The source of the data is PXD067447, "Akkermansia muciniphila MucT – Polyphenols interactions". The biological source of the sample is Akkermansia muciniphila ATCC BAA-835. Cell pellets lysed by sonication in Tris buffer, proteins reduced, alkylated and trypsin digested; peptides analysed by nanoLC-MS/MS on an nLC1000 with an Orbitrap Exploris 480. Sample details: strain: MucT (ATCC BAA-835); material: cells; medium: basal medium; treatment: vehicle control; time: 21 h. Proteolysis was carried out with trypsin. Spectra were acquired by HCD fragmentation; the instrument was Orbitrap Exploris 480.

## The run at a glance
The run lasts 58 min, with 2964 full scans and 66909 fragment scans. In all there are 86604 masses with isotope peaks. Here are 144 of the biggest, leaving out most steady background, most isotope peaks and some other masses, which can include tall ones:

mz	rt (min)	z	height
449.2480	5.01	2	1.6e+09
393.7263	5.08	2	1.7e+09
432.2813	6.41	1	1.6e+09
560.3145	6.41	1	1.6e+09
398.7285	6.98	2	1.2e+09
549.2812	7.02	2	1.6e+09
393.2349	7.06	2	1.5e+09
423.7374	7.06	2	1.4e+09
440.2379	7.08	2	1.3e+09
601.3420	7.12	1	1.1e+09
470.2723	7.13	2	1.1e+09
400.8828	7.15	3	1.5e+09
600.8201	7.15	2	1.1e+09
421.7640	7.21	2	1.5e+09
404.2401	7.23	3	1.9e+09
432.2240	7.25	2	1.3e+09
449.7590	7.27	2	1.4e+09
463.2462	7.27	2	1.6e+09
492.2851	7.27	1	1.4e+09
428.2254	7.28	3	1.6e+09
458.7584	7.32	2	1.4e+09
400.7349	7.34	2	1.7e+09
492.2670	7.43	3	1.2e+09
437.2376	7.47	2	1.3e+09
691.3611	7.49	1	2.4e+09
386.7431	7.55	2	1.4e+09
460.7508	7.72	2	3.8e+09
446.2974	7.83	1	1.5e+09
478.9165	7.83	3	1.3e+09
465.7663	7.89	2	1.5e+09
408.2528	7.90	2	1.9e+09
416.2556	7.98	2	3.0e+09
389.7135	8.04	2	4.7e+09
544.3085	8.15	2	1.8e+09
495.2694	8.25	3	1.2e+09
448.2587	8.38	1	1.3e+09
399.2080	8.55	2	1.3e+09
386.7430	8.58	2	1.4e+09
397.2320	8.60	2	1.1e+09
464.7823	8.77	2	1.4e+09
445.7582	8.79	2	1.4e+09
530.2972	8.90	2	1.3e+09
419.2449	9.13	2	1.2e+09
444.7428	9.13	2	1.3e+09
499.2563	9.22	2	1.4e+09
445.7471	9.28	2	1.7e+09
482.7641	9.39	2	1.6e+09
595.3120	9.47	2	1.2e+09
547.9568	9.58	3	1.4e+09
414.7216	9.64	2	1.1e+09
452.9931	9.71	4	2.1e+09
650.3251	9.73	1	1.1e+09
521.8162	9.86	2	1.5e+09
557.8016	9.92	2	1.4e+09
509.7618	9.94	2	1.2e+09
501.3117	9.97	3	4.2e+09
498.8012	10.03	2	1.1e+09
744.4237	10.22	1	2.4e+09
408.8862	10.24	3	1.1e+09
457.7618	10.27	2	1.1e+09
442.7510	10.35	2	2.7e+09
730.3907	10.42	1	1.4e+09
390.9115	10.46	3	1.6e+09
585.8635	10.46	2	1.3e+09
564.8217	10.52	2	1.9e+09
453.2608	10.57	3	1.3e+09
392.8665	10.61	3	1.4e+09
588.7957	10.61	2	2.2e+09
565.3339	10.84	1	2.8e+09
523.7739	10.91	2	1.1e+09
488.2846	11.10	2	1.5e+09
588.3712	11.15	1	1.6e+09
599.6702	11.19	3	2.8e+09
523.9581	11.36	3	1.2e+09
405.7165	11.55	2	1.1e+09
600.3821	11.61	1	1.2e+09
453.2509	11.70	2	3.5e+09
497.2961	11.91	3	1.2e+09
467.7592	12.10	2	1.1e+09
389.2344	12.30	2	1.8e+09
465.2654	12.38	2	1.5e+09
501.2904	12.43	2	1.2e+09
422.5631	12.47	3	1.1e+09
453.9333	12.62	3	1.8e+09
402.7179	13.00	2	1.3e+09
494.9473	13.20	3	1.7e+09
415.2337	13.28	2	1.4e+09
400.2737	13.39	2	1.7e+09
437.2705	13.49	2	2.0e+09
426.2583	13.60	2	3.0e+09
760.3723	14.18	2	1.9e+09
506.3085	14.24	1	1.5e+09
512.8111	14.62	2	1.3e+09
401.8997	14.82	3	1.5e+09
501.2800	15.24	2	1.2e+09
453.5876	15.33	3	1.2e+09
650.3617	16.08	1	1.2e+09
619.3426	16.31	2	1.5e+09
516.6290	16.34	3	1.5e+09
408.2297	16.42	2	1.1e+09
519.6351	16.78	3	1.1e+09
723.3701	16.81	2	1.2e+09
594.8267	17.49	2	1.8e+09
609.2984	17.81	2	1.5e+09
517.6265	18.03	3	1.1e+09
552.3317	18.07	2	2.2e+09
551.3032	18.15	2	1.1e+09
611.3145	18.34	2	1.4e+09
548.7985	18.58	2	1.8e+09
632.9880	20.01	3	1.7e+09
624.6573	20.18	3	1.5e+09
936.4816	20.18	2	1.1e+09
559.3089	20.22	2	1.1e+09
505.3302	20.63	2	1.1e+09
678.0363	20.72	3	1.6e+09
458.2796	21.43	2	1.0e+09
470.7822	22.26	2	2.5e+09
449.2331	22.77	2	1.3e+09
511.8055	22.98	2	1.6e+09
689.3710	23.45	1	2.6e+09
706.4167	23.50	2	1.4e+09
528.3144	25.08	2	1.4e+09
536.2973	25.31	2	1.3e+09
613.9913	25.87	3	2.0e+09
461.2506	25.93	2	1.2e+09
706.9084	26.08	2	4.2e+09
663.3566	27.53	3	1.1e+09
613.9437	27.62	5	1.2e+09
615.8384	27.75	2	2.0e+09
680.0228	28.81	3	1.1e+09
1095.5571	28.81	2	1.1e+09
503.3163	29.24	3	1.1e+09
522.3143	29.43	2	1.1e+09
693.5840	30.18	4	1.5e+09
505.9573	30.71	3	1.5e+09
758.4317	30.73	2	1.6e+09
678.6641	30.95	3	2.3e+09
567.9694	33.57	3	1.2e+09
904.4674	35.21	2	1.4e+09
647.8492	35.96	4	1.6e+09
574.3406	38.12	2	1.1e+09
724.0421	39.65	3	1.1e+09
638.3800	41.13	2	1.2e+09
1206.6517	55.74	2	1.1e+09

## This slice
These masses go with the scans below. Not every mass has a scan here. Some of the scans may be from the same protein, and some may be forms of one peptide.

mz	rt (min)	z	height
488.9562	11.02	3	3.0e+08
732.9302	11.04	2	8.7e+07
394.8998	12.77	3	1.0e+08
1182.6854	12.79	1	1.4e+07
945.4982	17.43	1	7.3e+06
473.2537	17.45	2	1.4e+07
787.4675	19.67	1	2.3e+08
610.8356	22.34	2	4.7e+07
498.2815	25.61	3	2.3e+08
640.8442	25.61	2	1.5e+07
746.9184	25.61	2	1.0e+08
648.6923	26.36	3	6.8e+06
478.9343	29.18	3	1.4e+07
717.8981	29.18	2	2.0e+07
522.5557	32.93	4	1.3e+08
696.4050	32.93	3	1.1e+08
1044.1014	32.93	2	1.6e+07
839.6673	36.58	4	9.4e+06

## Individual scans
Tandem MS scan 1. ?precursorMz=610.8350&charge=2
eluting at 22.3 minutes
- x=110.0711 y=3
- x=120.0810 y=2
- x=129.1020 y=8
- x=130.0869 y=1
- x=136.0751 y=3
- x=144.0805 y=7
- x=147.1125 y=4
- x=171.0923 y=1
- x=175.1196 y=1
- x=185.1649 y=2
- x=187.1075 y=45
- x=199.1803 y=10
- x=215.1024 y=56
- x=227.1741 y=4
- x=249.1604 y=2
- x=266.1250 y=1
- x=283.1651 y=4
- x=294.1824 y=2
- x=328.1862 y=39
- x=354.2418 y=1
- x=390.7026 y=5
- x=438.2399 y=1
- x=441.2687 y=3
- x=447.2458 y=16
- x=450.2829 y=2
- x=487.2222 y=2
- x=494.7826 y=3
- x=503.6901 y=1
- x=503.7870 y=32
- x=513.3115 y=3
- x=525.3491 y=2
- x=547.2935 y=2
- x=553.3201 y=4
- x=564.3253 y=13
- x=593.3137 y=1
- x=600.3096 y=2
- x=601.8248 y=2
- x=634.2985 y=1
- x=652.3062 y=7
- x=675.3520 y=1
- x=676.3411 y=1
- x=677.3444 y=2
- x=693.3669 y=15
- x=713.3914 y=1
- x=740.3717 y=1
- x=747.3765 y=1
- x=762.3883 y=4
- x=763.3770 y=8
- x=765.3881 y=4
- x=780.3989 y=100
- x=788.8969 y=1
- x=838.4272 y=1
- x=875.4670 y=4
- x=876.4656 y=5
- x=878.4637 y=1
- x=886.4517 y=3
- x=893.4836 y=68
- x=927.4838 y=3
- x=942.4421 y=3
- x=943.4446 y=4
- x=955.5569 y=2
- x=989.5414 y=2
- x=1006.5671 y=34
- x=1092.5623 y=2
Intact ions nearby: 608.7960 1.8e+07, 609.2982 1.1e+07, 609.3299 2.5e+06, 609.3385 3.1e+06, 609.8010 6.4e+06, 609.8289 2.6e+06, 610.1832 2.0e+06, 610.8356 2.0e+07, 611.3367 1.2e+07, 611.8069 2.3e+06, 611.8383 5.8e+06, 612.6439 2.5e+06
Peptide matches:
* DVLLSENRFK - very strong
Source protein: Pyruvate flavodoxin/ferredoxin oxidoreductase domain protein (Amuc_0799, B2UQ98)
Fragment assignments: 147.1125 [y1], 294.1824 [y2], 450.2829 [y3], 564.3253 [y4], 693.3669 [y5], 780.3989 [y6], 390.7026 [y6(2+)], 893.4836 [y7], 447.2458 [y7(2+)], 1006.5671 [y8], 503.7870 [y8(2+)], 553.3201 [y9(2+)], 215.1024 [b2], 328.1862 [b3], 441.2687 [b4], 927.4838 [b8], 129.1020 [y1-18], 130.0869 [y1-17], 547.2935 [y4-17], 675.3520 [y5-18], 676.3411 [y5-17], 762.3883 [y6-18], 763.3770 [y6-17], 875.4670 [y7-18], 438.2399 [y7-18(2+)], 989.5414 [y8-17], 494.7826 [y8-18(2+)], 187.1075 [a2], 601.8248 [precursor-18(2+)], 199.1803 [LL-28 internal], 227.1741 [LL internal], 487.2222 [SENR internal], 120.0810 [imm(F)]

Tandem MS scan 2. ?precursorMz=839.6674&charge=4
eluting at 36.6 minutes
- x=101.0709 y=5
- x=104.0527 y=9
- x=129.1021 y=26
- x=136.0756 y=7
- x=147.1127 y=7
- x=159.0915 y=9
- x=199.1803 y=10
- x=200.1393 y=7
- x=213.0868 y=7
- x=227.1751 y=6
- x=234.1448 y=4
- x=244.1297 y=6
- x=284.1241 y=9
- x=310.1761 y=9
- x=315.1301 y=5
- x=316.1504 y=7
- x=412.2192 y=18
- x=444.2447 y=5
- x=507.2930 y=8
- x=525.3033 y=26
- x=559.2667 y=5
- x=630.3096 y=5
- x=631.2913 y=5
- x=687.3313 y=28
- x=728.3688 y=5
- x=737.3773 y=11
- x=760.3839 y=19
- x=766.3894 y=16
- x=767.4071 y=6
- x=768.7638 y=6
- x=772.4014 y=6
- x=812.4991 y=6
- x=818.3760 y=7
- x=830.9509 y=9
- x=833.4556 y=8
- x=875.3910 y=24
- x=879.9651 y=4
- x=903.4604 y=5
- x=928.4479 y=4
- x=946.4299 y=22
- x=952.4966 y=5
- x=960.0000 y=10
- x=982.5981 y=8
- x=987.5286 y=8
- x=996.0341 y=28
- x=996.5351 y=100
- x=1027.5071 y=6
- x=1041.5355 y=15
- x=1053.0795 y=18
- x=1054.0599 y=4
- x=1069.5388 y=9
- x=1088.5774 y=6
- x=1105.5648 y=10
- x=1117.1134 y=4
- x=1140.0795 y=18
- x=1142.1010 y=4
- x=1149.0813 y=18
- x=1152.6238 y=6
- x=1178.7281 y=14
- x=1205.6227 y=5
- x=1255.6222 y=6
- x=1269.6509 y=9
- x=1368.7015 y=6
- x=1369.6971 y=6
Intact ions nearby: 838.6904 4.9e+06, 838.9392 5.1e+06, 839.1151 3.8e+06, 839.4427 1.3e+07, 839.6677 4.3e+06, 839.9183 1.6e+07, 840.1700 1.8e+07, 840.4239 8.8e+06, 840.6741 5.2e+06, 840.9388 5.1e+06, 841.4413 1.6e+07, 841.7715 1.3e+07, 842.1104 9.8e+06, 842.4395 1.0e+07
Peptide matches:
* LLEEAQKDVWHRWNLYQSIAGMGADKPAE - very strong
Source protein: Pyruvate flavodoxin/ferredoxin oxidoreductase domain protein (Amuc_0799, B2UQ98)
Fragment assignments: 316.1504 [y3], 444.2447 [y4], 559.2667 [y5], 630.3096 [y6], 687.3313 [y7], 818.3760 [y8], 875.3910 [y9], 946.4299 [y10], 227.1751 [b2], 903.4604 [b14(2+)], 960.0000 [b15(2+)], 1041.5355 [b16(2+)], 1105.5648 [b17(2+)], 737.3773 [b17(3+)], 1149.0813 [b18(2+)], 766.3894 [b18(3+)], 1205.6227 [b19(2+)], 1269.6509 [b21(2+)], 1140.0795 [b18-18(2+)], 199.1803 [a2], 412.2192 [ADKP internal], 101.0709 [imm(Q)], 104.0527 [imm(M)], 136.0756 [imm(Y)], 159.0915 [imm(W)]

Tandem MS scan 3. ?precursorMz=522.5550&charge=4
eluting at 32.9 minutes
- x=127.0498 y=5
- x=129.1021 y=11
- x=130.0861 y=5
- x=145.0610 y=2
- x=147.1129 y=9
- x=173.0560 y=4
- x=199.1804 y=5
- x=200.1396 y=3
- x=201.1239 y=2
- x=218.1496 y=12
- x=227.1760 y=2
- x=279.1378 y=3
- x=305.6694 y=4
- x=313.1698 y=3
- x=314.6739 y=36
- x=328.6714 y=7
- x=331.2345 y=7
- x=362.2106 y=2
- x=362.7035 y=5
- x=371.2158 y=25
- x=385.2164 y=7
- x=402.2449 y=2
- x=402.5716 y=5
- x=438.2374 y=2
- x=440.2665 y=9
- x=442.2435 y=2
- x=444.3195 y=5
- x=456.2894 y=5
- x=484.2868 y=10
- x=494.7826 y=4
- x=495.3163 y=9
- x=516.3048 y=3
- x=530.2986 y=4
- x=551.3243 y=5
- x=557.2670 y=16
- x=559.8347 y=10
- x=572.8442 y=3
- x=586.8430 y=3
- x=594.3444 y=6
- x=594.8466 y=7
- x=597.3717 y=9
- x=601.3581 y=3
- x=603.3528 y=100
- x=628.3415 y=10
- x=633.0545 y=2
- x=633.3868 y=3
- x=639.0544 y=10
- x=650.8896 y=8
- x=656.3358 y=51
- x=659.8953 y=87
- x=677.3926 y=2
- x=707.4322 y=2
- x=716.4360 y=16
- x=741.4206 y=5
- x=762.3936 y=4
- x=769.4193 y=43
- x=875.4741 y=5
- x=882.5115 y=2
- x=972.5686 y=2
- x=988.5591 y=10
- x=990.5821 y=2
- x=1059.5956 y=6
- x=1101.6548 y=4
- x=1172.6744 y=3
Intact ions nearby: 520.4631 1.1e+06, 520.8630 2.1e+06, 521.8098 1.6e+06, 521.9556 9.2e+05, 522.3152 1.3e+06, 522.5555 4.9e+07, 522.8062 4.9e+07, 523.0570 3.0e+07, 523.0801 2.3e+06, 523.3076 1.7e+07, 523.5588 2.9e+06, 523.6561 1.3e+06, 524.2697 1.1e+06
Peptide matches:
* GDLRDVLLSENRFKLLAK - very strong
Source protein: Pyruvate flavodoxin/ferredoxin oxidoreductase domain protein (Amuc_0799, B2UQ98)
Fragment assignments: 147.1129 [y1], 218.1496 [y2], 331.2345 [y3], 444.3195 [y4], 495.3163 [y8(2+)], 559.8347 [y9(2+)], 603.3528 [y10(2+)], 402.5716 [y10(3+)], 659.8953 [y11(2+)], 440.2665 [y11(3+)], 716.4360 [y12(2+)], 601.3581 [y15(3+)], 639.0544 [y16(3+)], 677.3926 [y17(3+)], 173.0560 [b2], 442.2435 [b4], 557.2670 [b5], 279.1378 [b5(2+)], 656.3358 [b6], 328.6714 [b6(2+)], 769.4193 [b7], 385.2164 [b7(2+)], 882.5115 [b8], 129.1021 [y1-18], 130.0861 [y1-17], 200.1396 [y2-18], 201.1239 [y2-17], 551.3243 [y9-17(2+)], 594.3444 [y10-18(2+)], 594.8466 [y10-17(2+)], 650.8896 [y11-18(2+)], 707.4322 [y12-18(2+)], 145.0610 [a2], 628.3415 [a6], 741.4206 [a7], 199.1804 [LL-28 internal], 227.1760 [LL internal], 484.2868 [LRDV internal]

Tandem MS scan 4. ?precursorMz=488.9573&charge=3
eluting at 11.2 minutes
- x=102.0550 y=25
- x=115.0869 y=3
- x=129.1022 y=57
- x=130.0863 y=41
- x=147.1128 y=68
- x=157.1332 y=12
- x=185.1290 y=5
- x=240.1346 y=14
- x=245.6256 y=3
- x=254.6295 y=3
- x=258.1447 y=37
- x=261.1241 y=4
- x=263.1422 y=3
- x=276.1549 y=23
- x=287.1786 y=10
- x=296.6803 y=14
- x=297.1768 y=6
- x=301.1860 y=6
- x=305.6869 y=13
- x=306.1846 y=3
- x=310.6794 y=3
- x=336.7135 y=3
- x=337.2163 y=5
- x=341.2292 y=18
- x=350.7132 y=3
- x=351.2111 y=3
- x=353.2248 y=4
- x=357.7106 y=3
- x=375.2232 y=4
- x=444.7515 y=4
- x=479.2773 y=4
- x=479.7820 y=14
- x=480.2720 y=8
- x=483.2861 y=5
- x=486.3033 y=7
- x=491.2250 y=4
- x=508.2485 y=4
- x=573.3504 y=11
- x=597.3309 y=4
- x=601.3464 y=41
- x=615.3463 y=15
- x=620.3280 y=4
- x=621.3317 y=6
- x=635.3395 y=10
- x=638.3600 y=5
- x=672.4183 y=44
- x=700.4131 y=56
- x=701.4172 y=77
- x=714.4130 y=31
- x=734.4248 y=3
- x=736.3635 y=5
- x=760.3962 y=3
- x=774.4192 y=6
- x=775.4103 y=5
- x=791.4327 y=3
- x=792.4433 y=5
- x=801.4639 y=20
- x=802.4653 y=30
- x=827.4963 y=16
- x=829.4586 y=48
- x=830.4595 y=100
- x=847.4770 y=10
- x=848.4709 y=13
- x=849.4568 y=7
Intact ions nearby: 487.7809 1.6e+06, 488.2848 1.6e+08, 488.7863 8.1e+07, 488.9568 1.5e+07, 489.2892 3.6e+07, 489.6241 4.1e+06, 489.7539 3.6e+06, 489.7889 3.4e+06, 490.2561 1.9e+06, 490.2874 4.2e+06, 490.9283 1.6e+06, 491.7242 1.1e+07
Peptide matches:
* QGKNPLIVEGKGPK - very strong
Source protein: Pyruvate flavodoxin/ferredoxin oxidoreductase domain protein (Amuc_0799, B2UQ98)
Fragment assignments: 147.1128 [y1], 301.1860 [y3], 486.3033 [y5], 615.3463 [y6], 714.4130 [y7], 357.7106 [y7(2+)], 827.4963 [y8], 263.1422 [b5(2+)], 638.3600 [b6], 129.1022 [y1-18], 130.0863 [y1-17], 597.3309 [y6-18], 508.2485 [b5-17], 254.6295 [b5-17(2+)], 621.3317 [b6-17], 310.6794 [b6-18(2+)], 734.4248 [b7-17], 102.0550 [imm(E)]
Likely interfering peptide: ALRPYVEK/2 at m/z 488.28, with 185.1290 [b2], 276.1549 [y2], 341.2292 [b3], 375.2232 [y3], 601.3464 [b5], 635.3395 [y5], 700.4131 [b6], 829.4586 [b7]

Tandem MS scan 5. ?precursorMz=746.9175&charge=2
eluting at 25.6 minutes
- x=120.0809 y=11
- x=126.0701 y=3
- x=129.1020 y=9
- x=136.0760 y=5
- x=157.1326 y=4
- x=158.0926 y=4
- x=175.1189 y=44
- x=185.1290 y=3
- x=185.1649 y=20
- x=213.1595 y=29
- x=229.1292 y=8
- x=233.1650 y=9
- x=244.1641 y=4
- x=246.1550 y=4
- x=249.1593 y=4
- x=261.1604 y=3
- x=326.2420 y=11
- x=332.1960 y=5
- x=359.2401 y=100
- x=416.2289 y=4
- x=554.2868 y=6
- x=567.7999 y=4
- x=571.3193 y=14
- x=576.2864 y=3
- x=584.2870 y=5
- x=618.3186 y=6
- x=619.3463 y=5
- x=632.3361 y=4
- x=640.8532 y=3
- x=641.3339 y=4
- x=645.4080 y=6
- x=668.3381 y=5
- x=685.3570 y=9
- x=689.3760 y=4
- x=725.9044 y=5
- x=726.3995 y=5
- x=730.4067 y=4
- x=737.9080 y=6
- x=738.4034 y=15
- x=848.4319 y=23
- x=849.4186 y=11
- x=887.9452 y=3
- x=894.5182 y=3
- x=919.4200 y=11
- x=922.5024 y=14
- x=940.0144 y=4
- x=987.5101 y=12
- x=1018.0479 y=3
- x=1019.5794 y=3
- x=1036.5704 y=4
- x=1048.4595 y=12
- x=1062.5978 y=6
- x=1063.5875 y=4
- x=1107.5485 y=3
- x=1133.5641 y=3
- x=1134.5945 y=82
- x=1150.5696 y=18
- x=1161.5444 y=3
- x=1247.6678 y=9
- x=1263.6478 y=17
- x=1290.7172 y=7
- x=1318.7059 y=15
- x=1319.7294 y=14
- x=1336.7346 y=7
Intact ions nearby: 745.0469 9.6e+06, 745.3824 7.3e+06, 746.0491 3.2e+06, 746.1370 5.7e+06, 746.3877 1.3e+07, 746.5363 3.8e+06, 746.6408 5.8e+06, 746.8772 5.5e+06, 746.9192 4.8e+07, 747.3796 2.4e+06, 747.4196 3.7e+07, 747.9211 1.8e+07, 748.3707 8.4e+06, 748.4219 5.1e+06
Peptide matches:
* VLLYRYNPDLAR - very strong
Source protein: Pyruvate flavodoxin/ferredoxin oxidoreductase domain protein (Amuc_0799, B2UQ98)
Fragment assignments: 175.1189 [y1], 246.1550 [y2], 359.2401 [y3], 571.3193 [y5], 685.3570 [y6], 848.4319 [y7], 640.8532 [y10(2+)], 213.1595 [b2], 326.2420 [b3], 645.4080 [b5], 922.5024 [b7], 1019.5794 [b8], 1134.5945 [b9], 567.7999 [b9(2+)], 1247.6678 [b10], 1318.7059 [b11], 158.0926 [y1-17], 229.1292 [y2-17], 554.2868 [y5-17], 668.3381 [y6-17], 987.5101 [y8-17], 1150.5696 [y9-17], 1263.6478 [y10-17], 632.3361 [y10-17(2+)], 185.1649 [a2], 894.5182 [a7], 1290.7172 [a11], 737.9080 [precursor-18(2+)], 738.4034 [precursor-17(2+)], 157.1326 [LA-28 internal], 185.1290 [LA internal], 136.0760 [imm(Y)]

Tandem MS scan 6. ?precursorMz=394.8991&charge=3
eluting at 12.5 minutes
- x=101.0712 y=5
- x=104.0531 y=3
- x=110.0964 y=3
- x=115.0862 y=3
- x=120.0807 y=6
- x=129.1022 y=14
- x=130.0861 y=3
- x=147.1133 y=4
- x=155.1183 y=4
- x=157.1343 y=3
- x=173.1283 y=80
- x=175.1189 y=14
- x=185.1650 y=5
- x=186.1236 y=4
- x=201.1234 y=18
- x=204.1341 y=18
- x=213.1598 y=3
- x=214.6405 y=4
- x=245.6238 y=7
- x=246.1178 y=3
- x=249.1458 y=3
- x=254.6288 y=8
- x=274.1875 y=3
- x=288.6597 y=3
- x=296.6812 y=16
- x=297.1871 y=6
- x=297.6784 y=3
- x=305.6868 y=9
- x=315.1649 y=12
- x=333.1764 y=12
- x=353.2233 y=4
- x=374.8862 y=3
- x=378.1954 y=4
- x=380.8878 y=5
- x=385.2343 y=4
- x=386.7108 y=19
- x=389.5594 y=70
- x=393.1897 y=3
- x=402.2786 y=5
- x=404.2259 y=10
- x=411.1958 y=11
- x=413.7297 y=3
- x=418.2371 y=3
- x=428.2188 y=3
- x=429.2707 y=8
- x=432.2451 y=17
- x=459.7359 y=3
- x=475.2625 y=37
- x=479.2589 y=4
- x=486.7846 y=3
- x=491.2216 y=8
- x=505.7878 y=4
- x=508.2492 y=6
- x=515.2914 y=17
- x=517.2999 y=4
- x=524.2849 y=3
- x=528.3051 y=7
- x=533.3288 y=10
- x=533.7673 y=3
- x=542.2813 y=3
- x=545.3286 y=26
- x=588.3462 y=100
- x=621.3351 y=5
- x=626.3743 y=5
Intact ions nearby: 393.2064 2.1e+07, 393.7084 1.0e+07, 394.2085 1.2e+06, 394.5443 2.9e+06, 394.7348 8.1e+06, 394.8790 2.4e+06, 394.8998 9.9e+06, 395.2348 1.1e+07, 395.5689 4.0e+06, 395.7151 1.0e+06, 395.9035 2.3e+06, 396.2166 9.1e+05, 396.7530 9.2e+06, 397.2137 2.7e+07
Compared with scan 4, this peptide measures about 282.17 Da lighter. Recurring here: that scan's y1. Shifted by that mass: that scan's y5 to 204.1341 (y2 here), y6 to 333.1764 (y3 here), y7 to 432.2451 (y4 here), y8 to 545.3286 (y5 here).
Peptide matches:
* QGKNPLIVEGK - very strong
Source protein: Pyruvate flavodoxin/ferredoxin oxidoreductase domain protein (Amuc_0799, B2UQ98)
Fragment assignments: 147.1133 [y1], 204.1341 [y2], 333.1764 [y3], 432.2451 [y4], 545.3286 [y5], 129.1022 [y1-18], 130.0861 [y1-17], 186.1236 [y2-18], 315.1649 [y3-18], 528.3051 [y5-17], 411.1958 [b4-17], 508.2492 [b5-17], 254.6288 [b5-17(2+)], 621.3351 [b6-17], 101.0712 [a1]

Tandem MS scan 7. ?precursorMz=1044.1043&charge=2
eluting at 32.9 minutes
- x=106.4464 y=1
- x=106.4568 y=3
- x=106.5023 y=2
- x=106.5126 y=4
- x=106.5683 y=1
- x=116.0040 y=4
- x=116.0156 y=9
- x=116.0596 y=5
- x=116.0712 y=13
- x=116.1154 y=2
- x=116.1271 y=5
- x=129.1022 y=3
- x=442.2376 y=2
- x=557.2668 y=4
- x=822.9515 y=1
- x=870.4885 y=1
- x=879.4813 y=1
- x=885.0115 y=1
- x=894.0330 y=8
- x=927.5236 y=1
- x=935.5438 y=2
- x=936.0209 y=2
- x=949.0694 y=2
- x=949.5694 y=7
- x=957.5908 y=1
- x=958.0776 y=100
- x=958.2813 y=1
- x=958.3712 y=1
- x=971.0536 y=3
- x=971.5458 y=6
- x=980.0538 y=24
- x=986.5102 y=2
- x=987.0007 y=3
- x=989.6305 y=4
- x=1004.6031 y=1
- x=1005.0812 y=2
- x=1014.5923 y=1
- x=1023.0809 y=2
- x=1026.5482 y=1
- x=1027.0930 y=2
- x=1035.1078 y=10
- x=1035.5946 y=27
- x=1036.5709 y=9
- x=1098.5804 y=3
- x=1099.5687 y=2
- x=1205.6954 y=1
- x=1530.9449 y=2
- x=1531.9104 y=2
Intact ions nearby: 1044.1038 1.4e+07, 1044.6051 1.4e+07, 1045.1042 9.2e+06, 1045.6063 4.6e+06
Peptide matches:
* GDLRDVLLSENRFKLLAK - strong
Source protein: Pyruvate flavodoxin/ferredoxin oxidoreductase domain protein (Amuc_0799, B2UQ98)
Fragment assignments: 989.6305 [y8], 1205.6954 [y10], 1530.9449 [y13], 958.0776 [y16(2+)], 442.2376 [b4], 557.2668 [b5], 1098.5804 [b10], 935.5438 [b16(2+)], 971.0536 [b17(2+)], 129.1022 [y1-18], 949.0694 [y16-18(2+)], 949.5694 [y16-17(2+)], 870.4885 [b15-17(2+)], 1035.1078 [precursor-18(2+)], 1035.5946 [precursor-17(2+)]

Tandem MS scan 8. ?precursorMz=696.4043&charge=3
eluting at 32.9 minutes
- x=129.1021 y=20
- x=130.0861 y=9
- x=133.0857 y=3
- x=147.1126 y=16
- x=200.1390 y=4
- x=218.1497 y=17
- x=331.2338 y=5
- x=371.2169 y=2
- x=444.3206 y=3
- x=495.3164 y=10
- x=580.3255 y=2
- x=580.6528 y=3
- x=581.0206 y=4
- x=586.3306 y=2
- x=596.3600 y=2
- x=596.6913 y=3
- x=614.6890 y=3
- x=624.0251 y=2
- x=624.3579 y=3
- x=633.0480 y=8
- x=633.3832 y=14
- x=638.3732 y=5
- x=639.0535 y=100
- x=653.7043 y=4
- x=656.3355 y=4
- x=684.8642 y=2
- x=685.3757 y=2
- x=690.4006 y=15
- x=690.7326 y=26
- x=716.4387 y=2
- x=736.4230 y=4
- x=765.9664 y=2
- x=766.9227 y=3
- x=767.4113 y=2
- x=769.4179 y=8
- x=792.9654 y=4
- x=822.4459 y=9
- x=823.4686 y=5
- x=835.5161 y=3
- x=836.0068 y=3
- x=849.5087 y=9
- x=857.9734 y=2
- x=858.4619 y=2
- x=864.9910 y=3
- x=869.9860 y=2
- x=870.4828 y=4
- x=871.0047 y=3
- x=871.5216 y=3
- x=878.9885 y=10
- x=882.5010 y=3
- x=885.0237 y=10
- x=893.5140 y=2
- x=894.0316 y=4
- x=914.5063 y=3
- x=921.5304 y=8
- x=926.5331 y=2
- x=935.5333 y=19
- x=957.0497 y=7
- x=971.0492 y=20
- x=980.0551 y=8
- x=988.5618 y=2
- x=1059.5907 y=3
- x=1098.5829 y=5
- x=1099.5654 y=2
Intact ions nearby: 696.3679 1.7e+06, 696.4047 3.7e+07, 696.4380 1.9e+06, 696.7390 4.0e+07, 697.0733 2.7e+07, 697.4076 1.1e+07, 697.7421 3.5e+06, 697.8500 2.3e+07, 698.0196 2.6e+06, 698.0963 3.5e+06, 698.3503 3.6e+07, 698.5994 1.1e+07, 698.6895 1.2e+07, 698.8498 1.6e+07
Same neutral mass as scan 3, at another charge and at about the same time. The peaks in common include that scan's b8, y1, y2, y3, y4, y8(2+), y12(2+) and y16(3+).
Peptide matches:
* GDLRDVLLSENRFKLLAK - very strong
Source protein: Pyruvate flavodoxin/ferredoxin oxidoreductase domain protein (Amuc_0799, B2UQ98)
Fragment assignments: 147.1126 [y1], 218.1497 [y2], 331.2338 [y3], 444.3206 [y4], 495.3164 [y8(2+)], 716.4387 [y12(2+)], 765.9664 [y13(2+)], 639.0535 [y16(3+)], 656.3355 [b6], 769.4179 [b7], 882.5010 [b8], 1098.5829 [b10], 684.8642 [b12(2+)], 822.4459 [b14(2+)], 878.9885 [b15(2+)], 935.5333 [b16(2+)], 971.0492 [b17(2+)], 129.1021 [y1-18], 130.0861 [y1-17], 200.1390 [y2-18], 869.9860 [b15-18(2+)], 870.4828 [b15-17(2+)], 926.5331 [b16-18(2+)], 690.4006 [precursor-18(3+)], 690.7326 [precursor-17(3+)]

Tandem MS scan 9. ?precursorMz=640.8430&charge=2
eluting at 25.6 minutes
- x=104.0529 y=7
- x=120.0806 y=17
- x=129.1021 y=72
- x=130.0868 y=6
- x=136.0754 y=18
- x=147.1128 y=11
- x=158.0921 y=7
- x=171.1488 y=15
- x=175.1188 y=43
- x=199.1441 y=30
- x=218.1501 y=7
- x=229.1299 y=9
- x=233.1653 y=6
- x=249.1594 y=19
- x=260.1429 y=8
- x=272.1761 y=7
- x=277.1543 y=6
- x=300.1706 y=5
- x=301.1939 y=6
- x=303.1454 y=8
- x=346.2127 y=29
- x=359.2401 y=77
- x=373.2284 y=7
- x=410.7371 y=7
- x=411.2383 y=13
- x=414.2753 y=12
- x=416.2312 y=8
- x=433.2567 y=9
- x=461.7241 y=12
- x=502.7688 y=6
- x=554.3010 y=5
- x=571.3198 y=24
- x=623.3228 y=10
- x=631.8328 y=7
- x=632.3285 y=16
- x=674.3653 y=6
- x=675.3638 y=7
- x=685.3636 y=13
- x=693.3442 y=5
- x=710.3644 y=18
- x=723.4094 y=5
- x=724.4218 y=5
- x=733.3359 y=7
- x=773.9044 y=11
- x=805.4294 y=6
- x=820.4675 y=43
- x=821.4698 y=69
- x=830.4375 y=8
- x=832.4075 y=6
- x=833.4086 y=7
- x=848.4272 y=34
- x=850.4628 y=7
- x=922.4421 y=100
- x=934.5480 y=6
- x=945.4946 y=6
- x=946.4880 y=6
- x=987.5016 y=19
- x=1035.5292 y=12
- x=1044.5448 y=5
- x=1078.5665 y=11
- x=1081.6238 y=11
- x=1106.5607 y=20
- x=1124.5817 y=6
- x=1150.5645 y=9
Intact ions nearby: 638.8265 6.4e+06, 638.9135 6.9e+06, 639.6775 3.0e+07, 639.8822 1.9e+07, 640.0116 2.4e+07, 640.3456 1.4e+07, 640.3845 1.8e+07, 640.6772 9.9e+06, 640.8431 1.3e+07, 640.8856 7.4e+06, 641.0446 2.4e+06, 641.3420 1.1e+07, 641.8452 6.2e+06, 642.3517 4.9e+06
Compared with scan 5, this peptide measures about 212.15 Da lighter. The two peak together, so the shorter may have broken off the longer in the ion source. The peaks in common include scan 5's y1, y3, y5, y6 and y7. Moved by the same mass, divided by the ion's charge: that scan's b5 to 433.2567 (b3 here), b7 to 710.3644 (b5 here), b9 to 922.4421 (b7 here), b9(2+) to 461.7241 (b7(2+) here), b10 to 1035.5292 (b8 here).
Peptide matches:
* LYRYNPDLAR - very strong
Source protein: Pyruvate flavodoxin/ferredoxin oxidoreductase domain protein (Amuc_0799, B2UQ98)
Fragment assignments: 175.1188 [y1], 359.2401 [y3], 571.3198 [y5], 685.3636 [y6], 848.4272 [y7], 502.7688 [y8(2+)], 277.1543 [b2], 433.2567 [b3], 710.3644 [b5], 922.4421 [b7], 461.7241 [b7(2+)], 1035.5292 [b8], 1106.5607 [b9], 158.0921 [y1-17], 229.1299 [y2-17], 987.5016 [y8-17], 1150.5645 [y9-17], 416.2312 [b3-17], 249.1594 [a2], 1078.5665 [a9], 631.8328 [precursor-18(2+)], 632.3285 [precursor-17(2+)], 136.0754 [imm(Y)]

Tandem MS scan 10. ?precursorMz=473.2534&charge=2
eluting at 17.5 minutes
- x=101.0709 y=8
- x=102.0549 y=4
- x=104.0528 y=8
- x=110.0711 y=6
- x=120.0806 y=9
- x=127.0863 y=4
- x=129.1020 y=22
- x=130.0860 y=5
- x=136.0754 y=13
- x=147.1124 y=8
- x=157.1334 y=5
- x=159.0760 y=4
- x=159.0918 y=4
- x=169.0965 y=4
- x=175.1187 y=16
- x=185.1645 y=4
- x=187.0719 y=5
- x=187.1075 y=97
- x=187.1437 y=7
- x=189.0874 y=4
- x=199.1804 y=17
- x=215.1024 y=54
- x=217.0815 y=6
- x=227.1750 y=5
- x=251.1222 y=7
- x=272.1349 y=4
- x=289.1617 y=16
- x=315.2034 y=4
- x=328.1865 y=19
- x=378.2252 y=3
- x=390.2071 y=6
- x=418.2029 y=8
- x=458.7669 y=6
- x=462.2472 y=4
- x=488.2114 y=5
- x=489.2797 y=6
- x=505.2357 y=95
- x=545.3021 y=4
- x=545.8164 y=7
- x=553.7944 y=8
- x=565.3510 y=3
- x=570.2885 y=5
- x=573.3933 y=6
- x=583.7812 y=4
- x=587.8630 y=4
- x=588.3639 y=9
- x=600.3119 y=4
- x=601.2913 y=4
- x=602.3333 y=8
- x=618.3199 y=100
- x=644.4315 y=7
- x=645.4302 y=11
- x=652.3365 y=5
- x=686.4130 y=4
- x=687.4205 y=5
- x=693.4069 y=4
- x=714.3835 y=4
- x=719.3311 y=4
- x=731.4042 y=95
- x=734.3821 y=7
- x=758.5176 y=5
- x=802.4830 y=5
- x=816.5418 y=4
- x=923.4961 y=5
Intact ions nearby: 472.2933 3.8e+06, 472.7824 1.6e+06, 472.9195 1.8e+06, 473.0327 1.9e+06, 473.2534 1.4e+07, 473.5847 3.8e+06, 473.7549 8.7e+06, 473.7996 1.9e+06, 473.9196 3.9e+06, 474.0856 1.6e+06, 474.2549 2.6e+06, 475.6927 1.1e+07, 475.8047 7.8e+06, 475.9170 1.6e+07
Compared with scan 1, this peptide measures about 275.16 Da lighter. Recurring here: scan 1's b2 and b3. Shifted by that mass: that scan's y3 to 175.1187 (y1 here), y4 to 289.1617 (y2 here), y5 to 418.2029 (y3 here), y6 to 505.2357 (y4 here), y7 to 618.3199 (y5 here).
Peptide matches:
* DVLLSENR - very strong
Source protein: Pyruvate flavodoxin/ferredoxin oxidoreductase domain protein (Amuc_0799, B2UQ98)
Fragment assignments: 175.1187 [y1], 289.1617 [y2], 418.2029 [y3], 505.2357 [y4], 618.3199 [y5], 731.4042 [y6], 215.1024 [b2], 328.1865 [b3], 272.1349 [y2-17], 488.2114 [y4-17], 600.3119 [y5-18], 601.2913 [y5-17], 714.3835 [y6-17], 187.1075 [a2], 189.0874 [SE-28 internal], 199.1804 [LL-28 internal], 217.0815 [SE internal], 227.1750 [LL internal], 102.0549 [imm(E)]

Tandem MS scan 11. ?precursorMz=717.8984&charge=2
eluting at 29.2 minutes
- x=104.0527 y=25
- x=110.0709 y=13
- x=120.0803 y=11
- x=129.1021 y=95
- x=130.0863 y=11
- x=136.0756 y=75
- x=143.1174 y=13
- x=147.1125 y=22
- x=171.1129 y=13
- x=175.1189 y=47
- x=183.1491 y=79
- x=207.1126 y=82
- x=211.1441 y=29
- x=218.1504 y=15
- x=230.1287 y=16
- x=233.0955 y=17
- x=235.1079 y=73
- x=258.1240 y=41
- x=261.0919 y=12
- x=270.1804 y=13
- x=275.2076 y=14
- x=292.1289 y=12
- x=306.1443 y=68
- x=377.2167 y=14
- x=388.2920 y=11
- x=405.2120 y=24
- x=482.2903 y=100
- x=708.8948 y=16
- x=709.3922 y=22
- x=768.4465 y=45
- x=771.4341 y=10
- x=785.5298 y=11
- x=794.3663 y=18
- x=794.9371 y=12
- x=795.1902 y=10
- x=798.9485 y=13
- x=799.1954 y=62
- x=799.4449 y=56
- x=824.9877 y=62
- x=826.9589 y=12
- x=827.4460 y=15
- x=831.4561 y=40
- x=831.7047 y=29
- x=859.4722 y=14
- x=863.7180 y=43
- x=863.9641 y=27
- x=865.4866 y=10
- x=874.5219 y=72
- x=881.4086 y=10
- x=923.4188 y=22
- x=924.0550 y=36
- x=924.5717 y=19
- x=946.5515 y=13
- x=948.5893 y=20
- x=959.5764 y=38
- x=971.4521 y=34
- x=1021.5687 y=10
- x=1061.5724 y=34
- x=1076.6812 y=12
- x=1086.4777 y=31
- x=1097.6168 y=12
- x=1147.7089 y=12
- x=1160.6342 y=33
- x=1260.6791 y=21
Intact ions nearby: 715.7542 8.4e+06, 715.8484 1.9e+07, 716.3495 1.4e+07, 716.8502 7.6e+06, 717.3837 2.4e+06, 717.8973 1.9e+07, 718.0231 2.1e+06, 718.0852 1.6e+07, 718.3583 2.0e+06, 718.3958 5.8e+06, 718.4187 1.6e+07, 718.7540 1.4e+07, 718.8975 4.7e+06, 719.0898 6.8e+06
Peptide matches:
* AWVDSGRVLLYR - strong
Source protein: Pyruvate flavodoxin/ferredoxin oxidoreductase domain protein (Amuc_0799, B2UQ98)
Fragment assignments: 175.1189 [y1], 482.2903 [y8(2+)], 258.1240 [b2], 1097.6168 [b10], 1260.6791 [b11], 946.5515 [y8-17], 1061.5724 [y9-17], 1160.6342 [y10-17], 230.1287 [a2], 708.8948 [precursor-18(2+)], 136.0756 [imm(Y)], 709.3922 [precursor-18(2+) isotope]
Likely interfering peptide: AYAVVITGETAKYGNIILKK/3 at m/z 718.09, with 147.1125 [y1], 235.1079 [b2], 275.2076 [y2], 306.1443 [b3], 388.2920 [y3], 405.2120 [b4], 785.5298 [y7], 948.5893 [y8], 1076.6812 [y9]

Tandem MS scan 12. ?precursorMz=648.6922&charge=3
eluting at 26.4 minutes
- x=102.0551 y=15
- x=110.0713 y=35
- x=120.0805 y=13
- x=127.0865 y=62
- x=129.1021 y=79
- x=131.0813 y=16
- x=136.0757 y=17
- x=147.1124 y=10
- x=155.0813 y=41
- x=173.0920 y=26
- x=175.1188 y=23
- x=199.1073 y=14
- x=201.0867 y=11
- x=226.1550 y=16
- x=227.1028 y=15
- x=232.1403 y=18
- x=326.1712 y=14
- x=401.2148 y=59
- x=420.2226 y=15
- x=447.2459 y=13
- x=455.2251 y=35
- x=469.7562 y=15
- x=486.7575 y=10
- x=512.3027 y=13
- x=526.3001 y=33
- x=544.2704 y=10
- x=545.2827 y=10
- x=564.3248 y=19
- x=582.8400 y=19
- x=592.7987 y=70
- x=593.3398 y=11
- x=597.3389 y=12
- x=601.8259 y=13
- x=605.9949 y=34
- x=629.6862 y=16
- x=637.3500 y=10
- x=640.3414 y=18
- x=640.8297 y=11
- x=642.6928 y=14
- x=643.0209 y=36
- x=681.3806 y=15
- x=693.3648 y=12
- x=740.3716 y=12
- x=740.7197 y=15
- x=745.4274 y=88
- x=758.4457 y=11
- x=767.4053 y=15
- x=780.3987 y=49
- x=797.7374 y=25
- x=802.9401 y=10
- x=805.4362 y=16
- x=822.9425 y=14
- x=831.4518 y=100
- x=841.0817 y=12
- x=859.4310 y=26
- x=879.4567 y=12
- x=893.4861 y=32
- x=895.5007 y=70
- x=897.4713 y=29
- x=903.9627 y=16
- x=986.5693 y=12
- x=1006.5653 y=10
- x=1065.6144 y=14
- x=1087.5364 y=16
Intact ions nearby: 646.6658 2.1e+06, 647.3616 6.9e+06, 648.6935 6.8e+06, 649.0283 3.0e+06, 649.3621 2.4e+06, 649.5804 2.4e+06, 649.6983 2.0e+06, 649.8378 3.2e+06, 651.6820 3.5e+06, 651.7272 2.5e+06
Against scan 1, the neutral mass is about 723.40 Da heavier. Shared peaks include scan 1's y1, y4, y5, y6, y7, y7(2+) and y8.
Peptide matches:
* GPKGDLRDVLLSENRFK - very strong
Source protein: Pyruvate flavodoxin/ferredoxin oxidoreductase domain protein (Amuc_0799, B2UQ98)
Fragment assignments: 147.1124 [y1], 564.3248 [y4], 693.3648 [y5], 780.3987 [y6], 893.4861 [y7], 447.2459 [y7(2+)], 1006.5653 [y8], 745.4274 [y12(2+)], 802.9401 [y13(2+)], 831.4518 [y14(2+)], 895.5007 [y15(2+)], 597.3389 [y15(3+)], 629.6862 [y16(3+)], 155.0813 [b2], 455.2251 [b5], 420.2226 [b8(2+)], 469.7562 [b9(2+)], 526.3001 [b10(2+)], 582.8400 [b11(2+)], 129.1021 [y1-18], 601.8259 [y10-18(2+)], 822.9425 [y14-17(2+)], 127.0865 [a2], 642.6928 [precursor-18(3+)], 643.0209 [precursor-17(3+)], 226.1550 [PK internal], 102.0551 [imm(E)], 120.0805 [imm(F)]

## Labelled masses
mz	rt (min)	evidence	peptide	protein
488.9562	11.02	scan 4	QGKNPLIVEGKGPK	Pyruvate flavodoxin/ferredoxin oxidoreductase domain protein (B2UQ98)
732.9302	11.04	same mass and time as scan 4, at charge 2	QGKNPLIVEGKGPK	Pyruvate flavodoxin/ferredoxin oxidoreductase domain protein (B2UQ98)
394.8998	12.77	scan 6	QGKNPLIVEGK	Pyruvate flavodoxin/ferredoxin oxidoreductase domain protein (B2UQ98)
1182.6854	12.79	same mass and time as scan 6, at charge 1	QGKNPLIVEGK	Pyruvate flavodoxin/ferredoxin oxidoreductase domain protein (B2UQ98)
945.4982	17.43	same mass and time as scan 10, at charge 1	DVLLSENR	Pyruvate flavodoxin/ferredoxin oxidoreductase domain protein (B2UQ98)
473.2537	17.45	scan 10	DVLLSENR	Pyruvate flavodoxin/ferredoxin oxidoreductase domain protein (B2UQ98)
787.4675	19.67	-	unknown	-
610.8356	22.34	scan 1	DVLLSENRFK	Pyruvate flavodoxin/ferredoxin oxidoreductase domain protein (B2UQ98)
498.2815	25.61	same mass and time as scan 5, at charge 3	VLLYRYNPDLAR	Pyruvate flavodoxin/ferredoxin oxidoreductase domain protein (B2UQ98)
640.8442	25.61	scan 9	LYRYNPDLAR	Pyruvate flavodoxin/ferredoxin oxidoreductase domain protein (B2UQ98)
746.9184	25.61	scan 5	VLLYRYNPDLAR	Pyruvate flavodoxin/ferredoxin oxidoreductase domain protein (B2UQ98)
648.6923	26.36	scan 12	GPKGDLRDVLLSENRFK	Pyruvate flavodoxin/ferredoxin oxidoreductase domain protein (B2UQ98)
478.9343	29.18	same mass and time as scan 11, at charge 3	AWVDSGRVLLYR	Pyruvate flavodoxin/ferredoxin oxidoreductase domain protein (B2UQ98)
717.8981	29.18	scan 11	AWVDSGRVLLYR	Pyruvate flavodoxin/ferredoxin oxidoreductase domain protein (B2UQ98)
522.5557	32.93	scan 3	GDLRDVLLSENRFKLLAK	Pyruvate flavodoxin/ferredoxin oxidoreductase domain protein (B2UQ98)
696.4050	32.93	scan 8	GDLRDVLLSENRFKLLAK	Pyruvate flavodoxin/ferredoxin oxidoreductase domain protein (B2UQ98)
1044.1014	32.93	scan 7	GDLRDVLLSENRFKLLAK	Pyruvate flavodoxin/ferredoxin oxidoreductase domain protein (B2UQ98)
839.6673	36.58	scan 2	LLEEAQKDVWHRWNLYQSIAGMGADKPAE	Pyruvate flavodoxin/ferredoxin oxidoreductase domain protein (B2UQ98)

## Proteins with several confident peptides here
- Scans 1, 2, 3, 4, 5, 6, 7, 8, 9, 10, 11 and 12: 10 peptides of Pyruvate flavodoxin/ferredoxin oxidoreductase domain protein (Amuc_0799, B2UQ98). These scans cover residues 1105-1155 and 1164-1192 of its 1192 residues.